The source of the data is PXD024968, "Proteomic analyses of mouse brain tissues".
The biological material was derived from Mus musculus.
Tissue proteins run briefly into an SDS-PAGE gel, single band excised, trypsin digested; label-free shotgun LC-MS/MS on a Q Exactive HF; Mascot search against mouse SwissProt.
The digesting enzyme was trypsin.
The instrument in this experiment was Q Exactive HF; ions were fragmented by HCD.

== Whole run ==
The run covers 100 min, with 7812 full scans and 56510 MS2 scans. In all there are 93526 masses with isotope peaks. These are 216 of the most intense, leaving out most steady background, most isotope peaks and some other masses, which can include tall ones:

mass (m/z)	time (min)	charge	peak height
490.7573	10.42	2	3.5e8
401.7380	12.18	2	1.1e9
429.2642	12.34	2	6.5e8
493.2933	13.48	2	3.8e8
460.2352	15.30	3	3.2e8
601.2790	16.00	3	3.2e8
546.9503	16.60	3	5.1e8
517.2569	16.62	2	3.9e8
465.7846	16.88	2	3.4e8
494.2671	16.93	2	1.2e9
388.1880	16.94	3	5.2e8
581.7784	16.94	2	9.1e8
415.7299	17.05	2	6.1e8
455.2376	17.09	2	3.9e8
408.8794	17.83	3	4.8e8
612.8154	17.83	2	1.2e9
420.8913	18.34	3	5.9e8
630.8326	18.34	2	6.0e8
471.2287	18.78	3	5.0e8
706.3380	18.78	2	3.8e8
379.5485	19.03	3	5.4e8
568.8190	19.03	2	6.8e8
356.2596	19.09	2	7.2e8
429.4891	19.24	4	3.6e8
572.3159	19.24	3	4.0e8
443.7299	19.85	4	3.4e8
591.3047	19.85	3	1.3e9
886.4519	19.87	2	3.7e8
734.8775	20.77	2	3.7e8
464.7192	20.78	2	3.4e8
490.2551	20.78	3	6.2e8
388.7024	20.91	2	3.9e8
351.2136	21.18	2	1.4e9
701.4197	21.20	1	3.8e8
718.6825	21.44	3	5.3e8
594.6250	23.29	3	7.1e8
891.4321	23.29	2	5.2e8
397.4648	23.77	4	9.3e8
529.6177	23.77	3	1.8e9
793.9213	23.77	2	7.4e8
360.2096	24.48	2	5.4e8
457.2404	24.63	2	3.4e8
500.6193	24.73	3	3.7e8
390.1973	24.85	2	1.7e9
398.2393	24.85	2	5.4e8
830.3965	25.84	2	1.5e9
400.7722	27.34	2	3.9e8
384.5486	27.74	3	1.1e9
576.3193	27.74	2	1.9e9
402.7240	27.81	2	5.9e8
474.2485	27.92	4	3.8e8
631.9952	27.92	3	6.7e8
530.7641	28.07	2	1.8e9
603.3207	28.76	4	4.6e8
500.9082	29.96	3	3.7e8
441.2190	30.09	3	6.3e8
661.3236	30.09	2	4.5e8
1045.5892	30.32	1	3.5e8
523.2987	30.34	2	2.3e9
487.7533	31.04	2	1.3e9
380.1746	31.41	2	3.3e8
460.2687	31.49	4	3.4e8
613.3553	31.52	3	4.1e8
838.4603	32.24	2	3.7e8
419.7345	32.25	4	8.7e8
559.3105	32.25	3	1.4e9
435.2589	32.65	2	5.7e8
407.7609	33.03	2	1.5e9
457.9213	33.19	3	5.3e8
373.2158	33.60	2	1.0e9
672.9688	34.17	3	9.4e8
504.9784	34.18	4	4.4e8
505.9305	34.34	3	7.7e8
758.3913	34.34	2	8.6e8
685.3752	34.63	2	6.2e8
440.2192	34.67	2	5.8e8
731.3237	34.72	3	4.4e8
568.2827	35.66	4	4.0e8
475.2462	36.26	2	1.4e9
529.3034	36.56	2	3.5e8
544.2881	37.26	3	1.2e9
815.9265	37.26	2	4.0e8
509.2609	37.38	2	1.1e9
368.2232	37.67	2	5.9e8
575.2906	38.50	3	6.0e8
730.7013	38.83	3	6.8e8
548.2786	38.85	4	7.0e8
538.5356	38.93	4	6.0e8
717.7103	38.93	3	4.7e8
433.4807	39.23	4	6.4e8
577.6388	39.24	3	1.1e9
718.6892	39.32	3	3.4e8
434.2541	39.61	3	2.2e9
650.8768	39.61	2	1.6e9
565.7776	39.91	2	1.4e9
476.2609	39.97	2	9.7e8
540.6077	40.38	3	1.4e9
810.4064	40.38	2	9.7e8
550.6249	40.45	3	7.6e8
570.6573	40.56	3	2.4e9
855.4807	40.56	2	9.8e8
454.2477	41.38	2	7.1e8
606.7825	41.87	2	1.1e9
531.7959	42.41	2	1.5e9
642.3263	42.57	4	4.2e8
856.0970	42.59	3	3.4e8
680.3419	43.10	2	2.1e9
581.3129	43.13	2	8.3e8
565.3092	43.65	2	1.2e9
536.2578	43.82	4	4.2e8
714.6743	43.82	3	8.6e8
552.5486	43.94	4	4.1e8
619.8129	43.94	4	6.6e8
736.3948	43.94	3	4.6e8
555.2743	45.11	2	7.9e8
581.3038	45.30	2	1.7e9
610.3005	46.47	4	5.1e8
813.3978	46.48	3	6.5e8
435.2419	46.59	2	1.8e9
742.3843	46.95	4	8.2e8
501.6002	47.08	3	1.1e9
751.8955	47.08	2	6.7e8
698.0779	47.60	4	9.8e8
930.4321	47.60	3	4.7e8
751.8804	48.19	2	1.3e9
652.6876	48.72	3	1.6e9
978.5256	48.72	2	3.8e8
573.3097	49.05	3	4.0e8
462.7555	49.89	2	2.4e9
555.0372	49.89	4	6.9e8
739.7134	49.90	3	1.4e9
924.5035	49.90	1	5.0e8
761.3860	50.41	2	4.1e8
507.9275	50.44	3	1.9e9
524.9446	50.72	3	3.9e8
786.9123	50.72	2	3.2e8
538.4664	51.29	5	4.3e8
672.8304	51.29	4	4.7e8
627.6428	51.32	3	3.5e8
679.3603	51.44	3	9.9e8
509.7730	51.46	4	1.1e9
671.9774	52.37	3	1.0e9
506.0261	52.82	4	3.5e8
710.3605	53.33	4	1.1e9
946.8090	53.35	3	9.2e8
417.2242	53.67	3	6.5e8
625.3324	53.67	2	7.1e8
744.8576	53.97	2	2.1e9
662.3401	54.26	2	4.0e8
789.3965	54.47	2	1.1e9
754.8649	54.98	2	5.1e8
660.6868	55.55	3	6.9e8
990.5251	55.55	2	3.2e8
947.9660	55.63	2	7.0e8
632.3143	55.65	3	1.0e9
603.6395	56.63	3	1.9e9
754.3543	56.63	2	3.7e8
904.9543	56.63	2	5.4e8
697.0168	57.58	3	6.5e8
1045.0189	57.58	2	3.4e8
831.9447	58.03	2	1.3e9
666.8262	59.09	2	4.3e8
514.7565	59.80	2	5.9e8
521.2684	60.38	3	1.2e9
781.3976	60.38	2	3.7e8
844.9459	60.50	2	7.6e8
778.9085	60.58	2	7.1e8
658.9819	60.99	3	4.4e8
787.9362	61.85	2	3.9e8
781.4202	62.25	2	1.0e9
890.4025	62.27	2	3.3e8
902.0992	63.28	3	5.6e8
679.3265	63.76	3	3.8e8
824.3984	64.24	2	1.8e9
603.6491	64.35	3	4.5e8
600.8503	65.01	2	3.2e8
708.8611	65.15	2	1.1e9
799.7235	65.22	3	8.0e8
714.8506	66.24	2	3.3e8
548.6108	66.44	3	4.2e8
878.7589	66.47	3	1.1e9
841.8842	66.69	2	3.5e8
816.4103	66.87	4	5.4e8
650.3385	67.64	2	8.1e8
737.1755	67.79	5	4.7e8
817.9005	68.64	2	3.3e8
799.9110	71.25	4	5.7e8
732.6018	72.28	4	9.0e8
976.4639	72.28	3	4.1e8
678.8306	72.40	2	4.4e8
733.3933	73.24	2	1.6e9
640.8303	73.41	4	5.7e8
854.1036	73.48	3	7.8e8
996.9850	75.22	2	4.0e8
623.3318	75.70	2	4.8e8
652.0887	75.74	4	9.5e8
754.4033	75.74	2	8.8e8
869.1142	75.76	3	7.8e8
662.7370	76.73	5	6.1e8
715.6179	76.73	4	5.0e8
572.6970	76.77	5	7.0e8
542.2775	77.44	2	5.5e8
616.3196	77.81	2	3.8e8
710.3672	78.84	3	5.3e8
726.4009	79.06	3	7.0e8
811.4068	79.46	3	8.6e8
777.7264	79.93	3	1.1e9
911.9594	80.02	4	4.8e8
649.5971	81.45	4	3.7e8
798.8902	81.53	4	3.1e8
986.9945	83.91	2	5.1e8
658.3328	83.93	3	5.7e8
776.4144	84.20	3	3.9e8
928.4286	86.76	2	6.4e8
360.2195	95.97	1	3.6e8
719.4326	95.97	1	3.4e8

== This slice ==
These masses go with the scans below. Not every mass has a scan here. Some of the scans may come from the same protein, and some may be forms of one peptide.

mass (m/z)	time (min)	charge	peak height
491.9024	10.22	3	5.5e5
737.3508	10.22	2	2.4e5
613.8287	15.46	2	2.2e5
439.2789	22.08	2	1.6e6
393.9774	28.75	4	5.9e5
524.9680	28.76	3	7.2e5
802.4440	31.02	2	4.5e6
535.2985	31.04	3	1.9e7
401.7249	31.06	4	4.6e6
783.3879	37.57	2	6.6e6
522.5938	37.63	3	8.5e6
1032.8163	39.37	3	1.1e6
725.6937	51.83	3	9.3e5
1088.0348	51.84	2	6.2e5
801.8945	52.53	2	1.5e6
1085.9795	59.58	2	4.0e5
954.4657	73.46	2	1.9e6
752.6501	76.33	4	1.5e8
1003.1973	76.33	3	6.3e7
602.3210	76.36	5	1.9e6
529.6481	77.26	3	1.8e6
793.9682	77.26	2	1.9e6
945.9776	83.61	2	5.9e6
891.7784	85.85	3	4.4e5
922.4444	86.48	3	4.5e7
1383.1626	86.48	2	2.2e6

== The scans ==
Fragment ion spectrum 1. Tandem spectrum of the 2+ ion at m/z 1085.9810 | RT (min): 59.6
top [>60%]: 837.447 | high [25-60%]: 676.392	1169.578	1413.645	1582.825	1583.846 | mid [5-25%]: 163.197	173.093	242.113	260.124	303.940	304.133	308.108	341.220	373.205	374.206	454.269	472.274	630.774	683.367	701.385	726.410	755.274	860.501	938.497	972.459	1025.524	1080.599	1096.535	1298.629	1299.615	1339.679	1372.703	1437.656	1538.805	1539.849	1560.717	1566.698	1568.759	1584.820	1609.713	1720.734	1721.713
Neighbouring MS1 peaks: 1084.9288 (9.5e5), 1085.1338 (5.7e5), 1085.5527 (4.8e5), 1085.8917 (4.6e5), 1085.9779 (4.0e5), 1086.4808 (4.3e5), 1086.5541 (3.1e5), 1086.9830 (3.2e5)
Fragment ions: 341.220: y3, 683.367: y7, 837.447: y9, 938.497: y10, 1025.524: y11, 1169.578: y13, 1298.629: y14, 1413.645: y15, 1560.717: y16, 1720.734: y17, 173.093: b2, 304.133: b3, 242.113: int. SGP, 308.108: int. FC[+57.0215]
Proposed peptide: TAMFC[+57.0215]FDEGSSTPGPTSGPPK (90%)
Protein: Synaptopodin 2-like protein (Synpo2l, Q8BWB1)

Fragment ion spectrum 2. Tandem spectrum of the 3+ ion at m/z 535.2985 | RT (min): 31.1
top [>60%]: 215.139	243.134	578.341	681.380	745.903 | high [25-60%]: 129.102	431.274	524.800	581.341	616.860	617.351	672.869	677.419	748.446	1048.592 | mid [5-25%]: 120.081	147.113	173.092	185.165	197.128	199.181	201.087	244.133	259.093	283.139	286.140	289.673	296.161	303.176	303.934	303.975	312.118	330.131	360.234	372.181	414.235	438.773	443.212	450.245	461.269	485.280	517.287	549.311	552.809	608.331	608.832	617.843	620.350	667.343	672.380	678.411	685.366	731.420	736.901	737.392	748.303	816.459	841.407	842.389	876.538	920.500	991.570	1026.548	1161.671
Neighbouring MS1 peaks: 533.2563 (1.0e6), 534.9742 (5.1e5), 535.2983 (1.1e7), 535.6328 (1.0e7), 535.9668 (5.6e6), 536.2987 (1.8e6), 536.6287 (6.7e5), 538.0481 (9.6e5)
Fragment ions: 147.113: y1, 360.234: y3, 431.274: y4, 578.341: y5, 289.673: y5^2+, 677.419: y6, 748.446: y7, 876.538: y8, 438.773: y8^2+, 991.570: y9, 1048.592: y10, 524.800: y10^2+, 1161.671: y11, 581.341: y11^2+, 616.860: y12^2+, 681.380: y13^2+, 745.903: y14^2+, 243.134: b2, 372.181: b3, 443.212: b4, 1026.548: b10, 129.102: y1-H2O, 731.420: y7-NH3, 672.380: y13-H2O^2+, 672.869: y13-NH3^2+, 736.901: y14-H2O^2+, 737.392: y14-NH3^2+, 215.139: a2, 173.092: int. EA-CO, 201.087: int. EA, 259.093: int. EE, 286.140: int. LGD, 312.118: int. EEA-H2O, 330.131: int. EEA, 414.235: int. LGDK, 120.081: F immonium
Proposed peptide: IEEALGDKAVFAGRK (99%)
Protein: Beta-enolase (Eno3, P21550)

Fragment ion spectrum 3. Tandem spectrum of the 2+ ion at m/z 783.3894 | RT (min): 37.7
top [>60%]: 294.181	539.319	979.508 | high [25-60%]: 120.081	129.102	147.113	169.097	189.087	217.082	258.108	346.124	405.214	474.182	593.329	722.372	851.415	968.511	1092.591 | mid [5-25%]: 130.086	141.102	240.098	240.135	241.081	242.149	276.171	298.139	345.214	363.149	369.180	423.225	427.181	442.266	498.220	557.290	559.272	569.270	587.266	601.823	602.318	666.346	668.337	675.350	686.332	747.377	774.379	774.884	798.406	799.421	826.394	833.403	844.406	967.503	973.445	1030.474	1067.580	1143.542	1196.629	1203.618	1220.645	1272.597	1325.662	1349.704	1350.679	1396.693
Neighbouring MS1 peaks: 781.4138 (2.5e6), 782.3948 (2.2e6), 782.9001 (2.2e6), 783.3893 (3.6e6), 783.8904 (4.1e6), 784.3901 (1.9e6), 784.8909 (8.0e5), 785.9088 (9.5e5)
Fragment ions: 147.113: y1, 294.181: y2, 423.225: y3, 593.329: y5, 722.372: y6, 851.415: y7, 979.508: y8, 1092.591: y9, 1220.645: y10, 1349.704: y11, 675.350: y11^2+, 217.082: b2, 346.124: b3, 474.182: b4, 587.266: b5, 844.406: b7, 973.445: b8, 1030.474: b9, 1143.542: b10, 1272.597: b11, 129.102: y1-H2O, 130.086: y1-NH3, 276.171: y2-H2O, 405.214: y3-H2O, 833.403: y7-H2O, 1203.618: y10-NH3, 601.823: y10-H2O^2+, 602.318: y10-NH3^2+, 666.346: y11-H2O^2+, 826.394: b7-H2O, 189.087: a2, 559.272: a5, 774.379: p-H2O^2+, 240.098: int. EQ-H2O, 242.149: int. QL, 258.108: int. EQ, 120.081: F immonium, 774.884: p-H2O^2+ 13C
Proposed peptide: SEEQLKEEGIEFK (99%)
Protein: Dihydrolipoyl dehydrogenase, mitochondrial (Dld, O08749)
Probably mixed in: APAEEVGIEEPPPTK (2+), giving 169.097: b2, 240.135: b3, 345.214: y3, 442.266: y4, 498.220: b5, 539.319: y5, 967.503: y9

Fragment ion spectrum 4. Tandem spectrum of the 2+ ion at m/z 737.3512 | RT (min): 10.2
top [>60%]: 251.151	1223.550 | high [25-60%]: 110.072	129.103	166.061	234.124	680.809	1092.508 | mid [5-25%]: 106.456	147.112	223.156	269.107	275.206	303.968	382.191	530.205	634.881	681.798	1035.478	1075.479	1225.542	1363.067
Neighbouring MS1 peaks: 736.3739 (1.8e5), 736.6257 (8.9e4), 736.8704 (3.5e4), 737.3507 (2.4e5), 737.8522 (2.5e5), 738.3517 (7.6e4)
Fragment ions: 147.112: y1, 275.206: y2, 1035.478: y9, 1092.508: y10, 1223.550: y11, 680.809: y12^2+, 251.151: b2, 382.191: b3, 129.103: y1-H2O, 1075.479: y10-NH3, 223.156: a2, 269.107: int. HM, 110.072: H immonium
Proposed peptide: IHMGNC[+57.0215]AENTAKK (99%)
Protein: Acetyl-CoA acetyltransferase, mitochondrial (Acat1, Q8QZT1)

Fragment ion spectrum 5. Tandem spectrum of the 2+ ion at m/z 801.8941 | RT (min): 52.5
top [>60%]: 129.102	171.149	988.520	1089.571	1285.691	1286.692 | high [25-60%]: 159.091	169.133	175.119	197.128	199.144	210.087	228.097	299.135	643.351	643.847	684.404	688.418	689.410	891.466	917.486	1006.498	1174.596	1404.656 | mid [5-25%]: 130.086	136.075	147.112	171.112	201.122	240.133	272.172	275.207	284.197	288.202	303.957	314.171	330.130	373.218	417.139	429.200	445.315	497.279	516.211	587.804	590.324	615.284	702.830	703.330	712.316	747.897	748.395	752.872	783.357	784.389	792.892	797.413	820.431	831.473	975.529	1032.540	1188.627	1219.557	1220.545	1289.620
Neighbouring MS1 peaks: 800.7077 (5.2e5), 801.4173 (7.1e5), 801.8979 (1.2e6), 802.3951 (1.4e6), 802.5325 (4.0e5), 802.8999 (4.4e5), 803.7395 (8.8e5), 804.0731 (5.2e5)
Fragment ions: 147.112: y1, 275.207: y2, 445.315: y4, 688.418: y6, 917.486: y8, 988.520: y9, 1174.596: y10, 587.804: y10^2+, 1289.620: y11, 1404.656: y12, 702.830: y12^2+, 199.144: b2, 314.171: b3, 429.200: b4, 615.284: b5, 129.102: y1-H2O, 130.086: y1-NH3, 171.149: a2, 792.892: p-H2O^2+, 330.130: int. VDD, 417.139: int. DDW, 516.211: int. VDDW, 159.091: W immonium, 703.330: y12^2+ 13C
Proposed peptide: VVDDWANDGWGLKK (90%)
Protein: Calnexin (Canx, P35564)

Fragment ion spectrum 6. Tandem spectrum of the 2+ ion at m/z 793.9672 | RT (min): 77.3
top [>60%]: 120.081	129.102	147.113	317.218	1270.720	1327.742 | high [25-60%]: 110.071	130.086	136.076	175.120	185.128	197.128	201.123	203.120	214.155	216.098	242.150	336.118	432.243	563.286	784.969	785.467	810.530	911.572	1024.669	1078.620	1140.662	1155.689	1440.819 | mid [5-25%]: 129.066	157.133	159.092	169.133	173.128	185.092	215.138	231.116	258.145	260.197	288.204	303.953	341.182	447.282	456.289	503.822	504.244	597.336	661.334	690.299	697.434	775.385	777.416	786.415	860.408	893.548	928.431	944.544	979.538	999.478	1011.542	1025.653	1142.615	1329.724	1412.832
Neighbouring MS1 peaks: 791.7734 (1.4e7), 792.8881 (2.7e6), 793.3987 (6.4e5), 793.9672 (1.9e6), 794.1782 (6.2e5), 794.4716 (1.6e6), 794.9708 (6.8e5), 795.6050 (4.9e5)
Fragment ions: 147.113: y1, 260.197: y2, 317.218: y3, 432.243: y4, 563.286: y5, 777.416: y7, 456.289: b4, 697.434: b6, 911.572: b8, 1155.689: b10, 1270.720: b11, 1327.742: b12, 1440.819: b13, 129.102: y1-H2O, 130.086: y1-NH3, 1412.832: y13-H2O, 893.548: b8-H2O, 447.282: b8-H2O^2+, 503.822: b9-H2O^2+, 784.969: p-H2O^2+, 197.128: int. LT-H2O, 214.155: int. QL-CO, 215.138: int. LT, 216.098: int. SQ, 242.150: int. QL, 785.467: p-H2O^2+ 13C
Proposed peptide: RIVSQLLTLMDGLK (99%)
Protein: Transitional endoplasmic reticulum ATPase (Vcp, Q01853)

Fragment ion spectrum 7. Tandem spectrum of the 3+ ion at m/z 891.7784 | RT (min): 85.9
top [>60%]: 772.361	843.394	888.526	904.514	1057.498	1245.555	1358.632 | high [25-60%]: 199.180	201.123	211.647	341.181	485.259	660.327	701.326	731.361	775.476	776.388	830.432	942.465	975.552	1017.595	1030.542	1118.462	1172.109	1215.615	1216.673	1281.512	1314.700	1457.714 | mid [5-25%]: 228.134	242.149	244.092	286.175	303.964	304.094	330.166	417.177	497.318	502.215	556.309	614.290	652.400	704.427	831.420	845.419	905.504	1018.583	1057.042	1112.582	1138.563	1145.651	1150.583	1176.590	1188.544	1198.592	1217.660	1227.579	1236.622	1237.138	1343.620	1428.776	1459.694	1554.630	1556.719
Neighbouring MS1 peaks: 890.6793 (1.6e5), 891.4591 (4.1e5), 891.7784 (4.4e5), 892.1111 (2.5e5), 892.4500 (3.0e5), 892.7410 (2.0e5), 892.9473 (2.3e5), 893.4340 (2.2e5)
Fragment ions: 485.259: y3, 614.290: y4, 701.326: y5, 772.361: y6, 843.394: y7, 942.465: y8, 1057.498: y9, 1188.544: y10, 1245.555: y11, 1358.632: y12, 1457.714: y13, 286.175: b3, 556.309: b6, 776.388: b8, 1215.615: b12, 1314.700: b13, 1198.592: b12-NH3, 242.149: int. VAA, 304.094: int. GMD, 341.181: int. PDK, 417.177: int. IGMD, 652.400: int. PDKVVI
Proposed peptide: TAIQAAGYPDKVVIGMDVAASEFYR as its M+1 isotope (50%)
Protein: Beta-enolase (Eno3, P21550), if the peptide is right

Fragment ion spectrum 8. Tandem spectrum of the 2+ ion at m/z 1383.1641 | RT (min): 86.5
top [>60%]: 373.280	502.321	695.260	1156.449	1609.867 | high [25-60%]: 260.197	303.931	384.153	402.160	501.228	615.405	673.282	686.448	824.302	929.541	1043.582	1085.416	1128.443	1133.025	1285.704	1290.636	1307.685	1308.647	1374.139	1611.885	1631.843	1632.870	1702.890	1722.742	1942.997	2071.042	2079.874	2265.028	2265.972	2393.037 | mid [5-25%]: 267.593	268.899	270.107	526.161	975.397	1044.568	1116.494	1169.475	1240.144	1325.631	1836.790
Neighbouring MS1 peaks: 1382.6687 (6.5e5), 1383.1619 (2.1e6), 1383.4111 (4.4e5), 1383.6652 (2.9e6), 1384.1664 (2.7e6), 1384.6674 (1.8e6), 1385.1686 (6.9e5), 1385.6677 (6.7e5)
Fragment ions: 260.197: y2, 373.280: y3, 502.321: y4, 615.405: y5, 686.448: y6, 929.541: y8, 1043.582: y9, 1285.704: y11, 1609.867: y14, 2071.042: y19, 1325.631: y25^2+, 402.160: b4, 501.228: b5, 695.260: b7, 824.302: b8, 1085.416: b11, 1156.449: b12, 1722.742: b17, 1836.790: b18, 2079.874: b20, 2393.037: b23, 270.107: b3-H2O, 384.153: b4-H2O, 1374.139: p-H2O^2+
Proposed peptide: DATNVGDEGGFAPNILENNEALELLK with a sodium ion in place of a proton (+21.982 Da); the site is not settled (90%)
Protein: Beta-enolase (Eno3, P21550)

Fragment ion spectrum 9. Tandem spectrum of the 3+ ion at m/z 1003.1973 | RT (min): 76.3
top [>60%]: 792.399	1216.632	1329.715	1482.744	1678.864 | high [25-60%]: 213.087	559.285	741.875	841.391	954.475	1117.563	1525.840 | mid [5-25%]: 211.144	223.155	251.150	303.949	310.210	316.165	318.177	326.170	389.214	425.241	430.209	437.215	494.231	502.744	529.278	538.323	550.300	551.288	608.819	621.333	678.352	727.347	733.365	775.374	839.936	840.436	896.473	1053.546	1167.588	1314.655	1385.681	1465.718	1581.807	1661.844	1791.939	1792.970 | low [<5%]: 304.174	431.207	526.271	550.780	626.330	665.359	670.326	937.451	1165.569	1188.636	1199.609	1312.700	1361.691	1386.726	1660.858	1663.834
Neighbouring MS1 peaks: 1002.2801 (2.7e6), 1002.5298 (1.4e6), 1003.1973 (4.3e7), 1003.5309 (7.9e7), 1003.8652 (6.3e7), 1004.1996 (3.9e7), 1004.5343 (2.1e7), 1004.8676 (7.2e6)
Fragment ions: 318.177: y3, 389.214: y4, 526.271: y5, 670.326: y7, 727.347: y8, 841.391: y9, 954.475: y10, 1053.546: y11, 1167.588: y12, 1314.655: y13, 1385.681: y14, 1482.744: y15, 741.875: y15^2+, 1581.807: y16, 1678.864: y17, 839.936: y17^2+, 1791.939: y18, 896.473: y18^2+, 251.150: b2, 437.215: b4, 550.300: b5, 621.333: b6, 678.352: b7, 792.399: b8, 502.744: b10^2+, 1117.563: b11, 559.285: b11^2+, 1216.632: b12, 608.819: b12^2+, 1329.715: b13, 665.359: b13^2+, 1525.840: b15, 937.451: y10-NH3, 1465.718: y15-NH3, 733.365: y15-NH3^2+, 1660.858: y17-H2O, 1661.844: y17-NH3, 304.174: b3-H2O, 775.374: b8-NH3, 494.231: b10-NH3^2+, 1199.609: b12-NH3, 1312.700: b13-NH3, 223.155: a2, 1188.636: a12, 211.144: int. LP, 213.087: int. PD, 310.210: int. VLP, 316.165: int. PAF, 326.170: int. PDL, 425.241: int. PDLV, 430.209: int. PAFN, 529.278: int. PAFNV, 538.323: int. PDLVL, 626.330: int. PVPAFN, 840.436: y17^2+ 13C
Proposed peptide: HIADLAGNPDLVLPVPAFNVINGGSHAGNK (99%)
Protein: Beta-enolase (Eno3, P21550)

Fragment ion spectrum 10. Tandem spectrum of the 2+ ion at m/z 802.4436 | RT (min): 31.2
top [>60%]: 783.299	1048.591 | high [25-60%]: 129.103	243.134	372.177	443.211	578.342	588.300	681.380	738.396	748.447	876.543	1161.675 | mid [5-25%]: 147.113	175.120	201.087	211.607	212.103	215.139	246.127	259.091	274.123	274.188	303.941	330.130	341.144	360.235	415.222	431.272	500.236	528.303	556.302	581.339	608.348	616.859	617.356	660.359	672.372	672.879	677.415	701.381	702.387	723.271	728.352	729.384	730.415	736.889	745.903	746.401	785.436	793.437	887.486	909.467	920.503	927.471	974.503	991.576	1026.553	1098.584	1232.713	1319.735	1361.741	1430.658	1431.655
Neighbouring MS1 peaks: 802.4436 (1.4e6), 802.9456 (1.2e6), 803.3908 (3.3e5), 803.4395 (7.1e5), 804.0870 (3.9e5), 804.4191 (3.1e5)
Same neutral mass as scan 2, in a different charge state and at about the same time. The peaks in common include that scan's y8, y9, y10, y11, y11^2+, y12^2+, y13^2+ and y14^2+.
Fragment ions: 147.113: y1, 360.235: y3, 431.272: y4, 578.342: y5, 677.415: y6, 748.447: y7, 876.543: y8, 991.576: y9, 1048.591: y10, 1161.675: y11, 581.339: y11^2+, 1232.713: y12, 616.859: y12^2+, 681.380: y13^2+, 745.903: y14^2+, 243.134: b2, 372.177: b3, 443.211: b4, 556.302: b5, 728.352: b7, 927.471: b9, 1026.553: b10, 129.103: y1-H2O, 608.348: y12-NH3^2+, 672.372: y13-H2O^2+, 909.467: b9-H2O, 215.139: a2, 415.222: a4, 528.303: a5, 793.437: p-H2O^2+, 201.087: int. EA, 259.091: int. EE, 330.130: int. EEA, 617.356: y12^2+ 13C, 672.879: y13-H2O^2+ 13C, 746.401: y14^2+ 13C
Proposed peptide: IEEALGDKAVFAGRK (99%)
Protein: Beta-enolase (Eno3, P21550)

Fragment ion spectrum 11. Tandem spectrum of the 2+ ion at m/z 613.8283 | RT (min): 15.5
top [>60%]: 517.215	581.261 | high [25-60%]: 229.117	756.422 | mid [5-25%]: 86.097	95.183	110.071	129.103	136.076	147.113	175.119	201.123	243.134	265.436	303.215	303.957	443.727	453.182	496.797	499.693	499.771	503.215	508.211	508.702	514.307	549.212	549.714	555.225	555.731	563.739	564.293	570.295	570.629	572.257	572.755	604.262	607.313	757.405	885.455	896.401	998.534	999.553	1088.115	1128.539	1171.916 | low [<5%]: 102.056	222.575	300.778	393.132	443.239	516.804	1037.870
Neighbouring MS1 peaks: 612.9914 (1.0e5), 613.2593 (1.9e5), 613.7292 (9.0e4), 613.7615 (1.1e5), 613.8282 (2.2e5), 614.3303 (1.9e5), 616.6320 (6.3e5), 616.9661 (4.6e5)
Fragment ions: 175.119: y1, 303.215: y2, 514.307: y5, 756.422: y8, 885.455: y9, 443.239: y9^2+, 998.534: y10, 499.771: y10^2+, 564.293: y11^2+, 229.117: b2, 201.123: a2, 86.097: L/I immonium, 102.056: E immonium
Proposed peptide: VELEGGQGPGKR (99%)
Protein: Integrin alpha-7 (Itga7, Q61738)

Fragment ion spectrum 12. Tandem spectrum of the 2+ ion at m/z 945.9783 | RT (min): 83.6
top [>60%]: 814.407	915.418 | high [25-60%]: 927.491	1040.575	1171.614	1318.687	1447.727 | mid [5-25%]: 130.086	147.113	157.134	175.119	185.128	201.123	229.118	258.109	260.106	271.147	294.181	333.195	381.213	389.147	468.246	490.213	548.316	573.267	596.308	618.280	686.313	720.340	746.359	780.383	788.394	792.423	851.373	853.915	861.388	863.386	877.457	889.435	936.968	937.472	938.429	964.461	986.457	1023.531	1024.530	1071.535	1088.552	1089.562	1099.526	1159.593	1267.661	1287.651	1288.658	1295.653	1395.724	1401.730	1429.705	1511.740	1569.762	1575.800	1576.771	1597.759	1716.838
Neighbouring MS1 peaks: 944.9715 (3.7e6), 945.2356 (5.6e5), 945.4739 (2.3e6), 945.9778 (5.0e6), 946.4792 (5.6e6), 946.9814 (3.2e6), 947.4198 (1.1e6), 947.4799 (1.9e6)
Fragment ions: nothing assigned
Proposed peptide: no reliable match

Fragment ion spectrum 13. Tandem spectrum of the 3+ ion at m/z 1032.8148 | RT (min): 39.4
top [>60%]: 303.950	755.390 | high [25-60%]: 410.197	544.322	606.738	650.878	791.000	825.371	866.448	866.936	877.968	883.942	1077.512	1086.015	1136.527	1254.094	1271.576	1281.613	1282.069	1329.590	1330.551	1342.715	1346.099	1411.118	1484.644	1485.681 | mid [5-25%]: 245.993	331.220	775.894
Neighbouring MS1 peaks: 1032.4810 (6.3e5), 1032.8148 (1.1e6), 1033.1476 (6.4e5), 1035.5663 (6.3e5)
Fragment ions: 544.322: y5, 755.390: y15^2+, 883.942: y17^2+, 1086.015: y21^2+, 1136.527: y22^2+, 1282.069: y25^2+, 1411.118: y27^2+, 1484.644: y28^2+, 825.371: b7, 1330.551: b12
Proposed peptide: KFEEGSFTN[+0.9840]SSDQEPEGLRPSGGDVQAAR (70%)
Protein: Xin actin-binding repeat-containing protein 1 (Xirp1, O70373), if the peptide is right

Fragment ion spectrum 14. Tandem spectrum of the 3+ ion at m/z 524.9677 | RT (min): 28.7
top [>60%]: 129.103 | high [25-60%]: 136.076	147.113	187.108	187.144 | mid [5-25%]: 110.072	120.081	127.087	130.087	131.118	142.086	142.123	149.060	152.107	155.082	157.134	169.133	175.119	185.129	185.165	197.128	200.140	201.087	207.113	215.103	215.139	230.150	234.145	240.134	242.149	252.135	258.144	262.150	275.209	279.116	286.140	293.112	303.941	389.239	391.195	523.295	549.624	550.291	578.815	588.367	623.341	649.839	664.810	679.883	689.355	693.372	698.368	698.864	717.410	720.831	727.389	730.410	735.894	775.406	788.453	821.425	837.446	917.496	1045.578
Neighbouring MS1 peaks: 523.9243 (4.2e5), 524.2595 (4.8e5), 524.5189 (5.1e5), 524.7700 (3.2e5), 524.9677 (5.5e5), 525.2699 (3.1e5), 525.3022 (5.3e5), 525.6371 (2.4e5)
Fragment ions: 147.113: y1, 389.239: y3, 588.367: y5, 717.410: y6, 788.453: y7, 917.496: y8, 1045.578: y9, 523.295: y9^2+, 623.341: y11^2+, 679.883: y12^2+, 730.410: y13^2+, 215.139: b2, 129.103: y1-H2O, 130.087: y1-NH3, 258.144: y2-H2O, 578.815: y10-H2O^2+, 197.128: b2-H2O, 187.144: a2
Proposed peptide: LTIAEKEAEAKLEK (99%)
Protein: Bifunctional glutamate/proline--tRNA ligase (Eprs1, Q8CGC7)

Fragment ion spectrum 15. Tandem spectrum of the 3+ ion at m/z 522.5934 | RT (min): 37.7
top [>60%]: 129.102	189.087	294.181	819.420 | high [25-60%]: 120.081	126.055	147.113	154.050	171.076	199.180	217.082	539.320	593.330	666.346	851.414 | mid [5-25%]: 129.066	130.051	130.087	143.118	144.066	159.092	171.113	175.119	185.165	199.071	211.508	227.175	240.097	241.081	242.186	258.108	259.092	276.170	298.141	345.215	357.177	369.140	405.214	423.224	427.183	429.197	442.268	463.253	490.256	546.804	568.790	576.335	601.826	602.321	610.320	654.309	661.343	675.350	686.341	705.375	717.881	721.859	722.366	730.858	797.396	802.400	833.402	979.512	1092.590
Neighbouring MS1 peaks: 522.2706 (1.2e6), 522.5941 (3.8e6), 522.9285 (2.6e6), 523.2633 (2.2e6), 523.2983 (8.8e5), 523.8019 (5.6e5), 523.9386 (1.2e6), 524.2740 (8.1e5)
Same neutral mass as scan 3, at another charge and at about the same time. The peaks in common include that scan's y2, y3, y5, y6, y7, y8, y9 and y11^2+.
Fragment ions: 147.113: y1, 294.181: y2, 423.224: y3, 593.330: y5, 722.366: y6, 851.414: y7, 979.512: y8, 490.256: y8^2+, 1092.590: y9, 546.804: y9^2+, 675.350: y11^2+, 217.082: b2, 129.102: y1-H2O, 130.087: y1-NH3, 276.170: y2-H2O, 405.214: y3-H2O, 833.402: y7-H2O, 601.826: y10-H2O^2+, 602.321: y10-NH3^2+, 666.346: y11-H2O^2+, 199.071: b2-H2O, 189.087: a2, 143.118: int. GI-CO, 171.113: int. GI, 240.097: int. EQ-H2O, 241.081: int. EE-H2O, 242.186: int. LK, 258.108: int. EQ, 259.092: int. EE, 429.197: int. EEGI, 120.081: F immonium
Proposed peptide: SEEQLKEEGIEFK (99%)
Protein: Dihydrolipoyl dehydrogenase, mitochondrial (Dld, O08749)

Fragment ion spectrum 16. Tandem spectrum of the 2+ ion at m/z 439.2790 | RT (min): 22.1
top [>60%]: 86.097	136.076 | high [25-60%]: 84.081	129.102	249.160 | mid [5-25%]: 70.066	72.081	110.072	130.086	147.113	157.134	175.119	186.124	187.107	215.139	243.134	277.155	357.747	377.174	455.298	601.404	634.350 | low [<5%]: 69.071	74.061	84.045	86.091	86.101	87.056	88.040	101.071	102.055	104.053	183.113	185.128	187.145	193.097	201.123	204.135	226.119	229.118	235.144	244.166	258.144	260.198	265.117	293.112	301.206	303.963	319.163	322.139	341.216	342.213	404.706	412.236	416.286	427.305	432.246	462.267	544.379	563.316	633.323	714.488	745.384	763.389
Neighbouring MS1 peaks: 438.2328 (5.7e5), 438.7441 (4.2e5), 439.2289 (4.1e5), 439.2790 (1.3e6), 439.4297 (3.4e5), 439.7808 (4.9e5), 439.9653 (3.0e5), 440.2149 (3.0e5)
Fragment ions: 147.113: y1, 260.198: y2, 416.286: y4, 544.379: y5, 601.404: y6, 301.206: y6^2+, 714.488: y7, 357.747: y7^2+, 277.155: b2, 462.267: b4, 129.102: y1-H2O, 130.086: y1-NH3, 249.160: a2, 186.124: int. GK, 342.213: int. GKGV, 72.081: V immonium, 84.081: K-NH3 immonium, 86.097: L/I immonium, 136.076: Y immonium
Proposed peptide: YLGKGVLK (99%)
Protein: Beta-enolase (Eno3, P21550) (or a close relative)

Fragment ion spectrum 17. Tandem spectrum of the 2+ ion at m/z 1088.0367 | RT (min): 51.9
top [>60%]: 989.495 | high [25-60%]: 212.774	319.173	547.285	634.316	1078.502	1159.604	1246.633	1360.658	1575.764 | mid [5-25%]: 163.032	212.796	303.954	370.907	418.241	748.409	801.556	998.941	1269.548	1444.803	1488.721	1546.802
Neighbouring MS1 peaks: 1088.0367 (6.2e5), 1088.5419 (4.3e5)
Fragment ions: 319.173: y3, 418.241: y4, 547.285: y5, 634.316: y6, 989.495: y10, 1159.604: y12, 1246.633: y13, 1360.658: y14, 1488.721: y15, 1575.764: y16
Proposed peptide: AGLGTAESQNSGLGGQLSEVSGR (90%)
Protein: Synaptopodin 2-like protein (Synpo2l, Q8BWB1)

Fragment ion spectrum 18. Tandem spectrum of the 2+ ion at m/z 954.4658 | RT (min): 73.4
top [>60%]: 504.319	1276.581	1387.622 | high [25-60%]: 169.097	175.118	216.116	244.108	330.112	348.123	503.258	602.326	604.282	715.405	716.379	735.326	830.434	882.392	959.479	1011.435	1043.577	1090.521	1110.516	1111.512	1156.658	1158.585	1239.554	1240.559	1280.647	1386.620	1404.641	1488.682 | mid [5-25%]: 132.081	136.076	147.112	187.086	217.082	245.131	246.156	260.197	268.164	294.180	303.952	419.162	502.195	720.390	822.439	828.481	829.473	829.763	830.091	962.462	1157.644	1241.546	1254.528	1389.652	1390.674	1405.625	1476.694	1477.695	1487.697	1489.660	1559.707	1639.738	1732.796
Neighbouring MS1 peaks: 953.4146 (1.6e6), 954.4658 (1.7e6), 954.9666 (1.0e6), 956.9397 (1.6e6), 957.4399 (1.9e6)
Fragment ions: 147.112: y1, 294.180: y2, 962.462: y8, 1158.585: y10, 1389.652: y13, 1476.694: y14, 1639.738: y15, 169.097: b2, 268.164: b3, 136.076: Y immonium, 1477.695: y14 13C
Proposed peptide: APVYSGSSPVSGYFVDFK as its M+1 isotope (90%)
Probably mixed in: DTMATFEC[+57.0215]ETSEPFIK (2+), giving 217.082: b2, 260.197: y2, 348.123: b3, 504.319: y4, 720.390: y6, 1110.516: y9, 1239.554: y10, 1386.620: y11

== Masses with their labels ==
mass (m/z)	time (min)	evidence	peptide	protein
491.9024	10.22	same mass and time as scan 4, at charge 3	IHMGNC[+57.0215]AENTAKK	Acat1
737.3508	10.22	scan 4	IHMGNC[+57.0215]AENTAKK	Acat1
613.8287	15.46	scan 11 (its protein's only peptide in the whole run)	VELEGGQGPGKR	Itga7 (rests on one peptide)
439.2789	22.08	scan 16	YLGKGVLK	Eno3 (or a close relative)
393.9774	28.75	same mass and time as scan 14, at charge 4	LTIAEKEAEAKLEK	Eprs1
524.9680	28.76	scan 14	LTIAEKEAEAKLEK	Eprs1
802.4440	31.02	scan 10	IEEALGDKAVFAGRK	Eno3
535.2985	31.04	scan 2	IEEALGDKAVFAGRK	Eno3
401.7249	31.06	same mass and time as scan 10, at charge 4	IEEALGDKAVFAGRK	Eno3
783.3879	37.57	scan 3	SEEQLKEEGIEFK	Dld
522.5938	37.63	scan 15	SEEQLKEEGIEFK	Dld
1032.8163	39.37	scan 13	KFEEGSFTN[+0.9840]SSDQEPEGLRPSGGDVQAAR (uncertain)	Xirp1, if the peptide is right
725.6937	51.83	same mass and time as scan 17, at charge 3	AGLGTAESQNSGLGGQLSEVSGR	Synpo2l
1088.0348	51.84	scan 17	AGLGTAESQNSGLGGQLSEVSGR	Synpo2l
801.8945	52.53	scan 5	VVDDWANDGWGLKK	Canx
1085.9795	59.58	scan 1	TAMFC[+57.0215]FDEGSSTPGPTSGPPK	Synpo2l
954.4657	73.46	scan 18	APVYSGSSPVSGYFVDFK as its M+1 isotope	-
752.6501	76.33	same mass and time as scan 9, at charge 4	HIADLAGNPDLVLPVPAFNVINGGSHAGNK	Eno3
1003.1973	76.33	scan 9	HIADLAGNPDLVLPVPAFNVINGGSHAGNK	Eno3
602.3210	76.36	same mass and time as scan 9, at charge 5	HIADLAGNPDLVLPVPAFNVINGGSHAGNK	Eno3
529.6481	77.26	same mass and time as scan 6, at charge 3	RIVSQLLTLMDGLK	Vcp
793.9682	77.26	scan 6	RIVSQLLTLMDGLK	Vcp
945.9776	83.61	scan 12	not assigned	-
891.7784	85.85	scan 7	TAIQAAGYPDKVVIGMDVAASEFYR as its M+1 isotope (uncertain)	Eno3, if the peptide is right
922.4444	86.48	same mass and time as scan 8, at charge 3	DATNVGDEGGFAPNILENNEALELLK and a sodium ion in place of a proton (+21.982 Da), position not fixed by the fragments	Eno3
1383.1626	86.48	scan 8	DATNVGDEGGFAPNILENNEALELLK with a sodium ion in place of a proton (+21.982 Da); the site is not settled	Eno3

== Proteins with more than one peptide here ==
- Scans 1 and 17: 2 peptides of Synaptopodin 2-like protein (Synpo2l, Q8BWB1). These scans cover residues 361-383 and 859-879 of its 975 residues.
- Scans 2, 8, 9, 10 and 16: 4 peptides of Beta-enolase (Eno3, P21550). These scans cover residues 57-64, 133-162, 203-228 and 413-427 of its 434 residues. 1 of the peptides could also come from a close relative. Scan 7 may belong here too.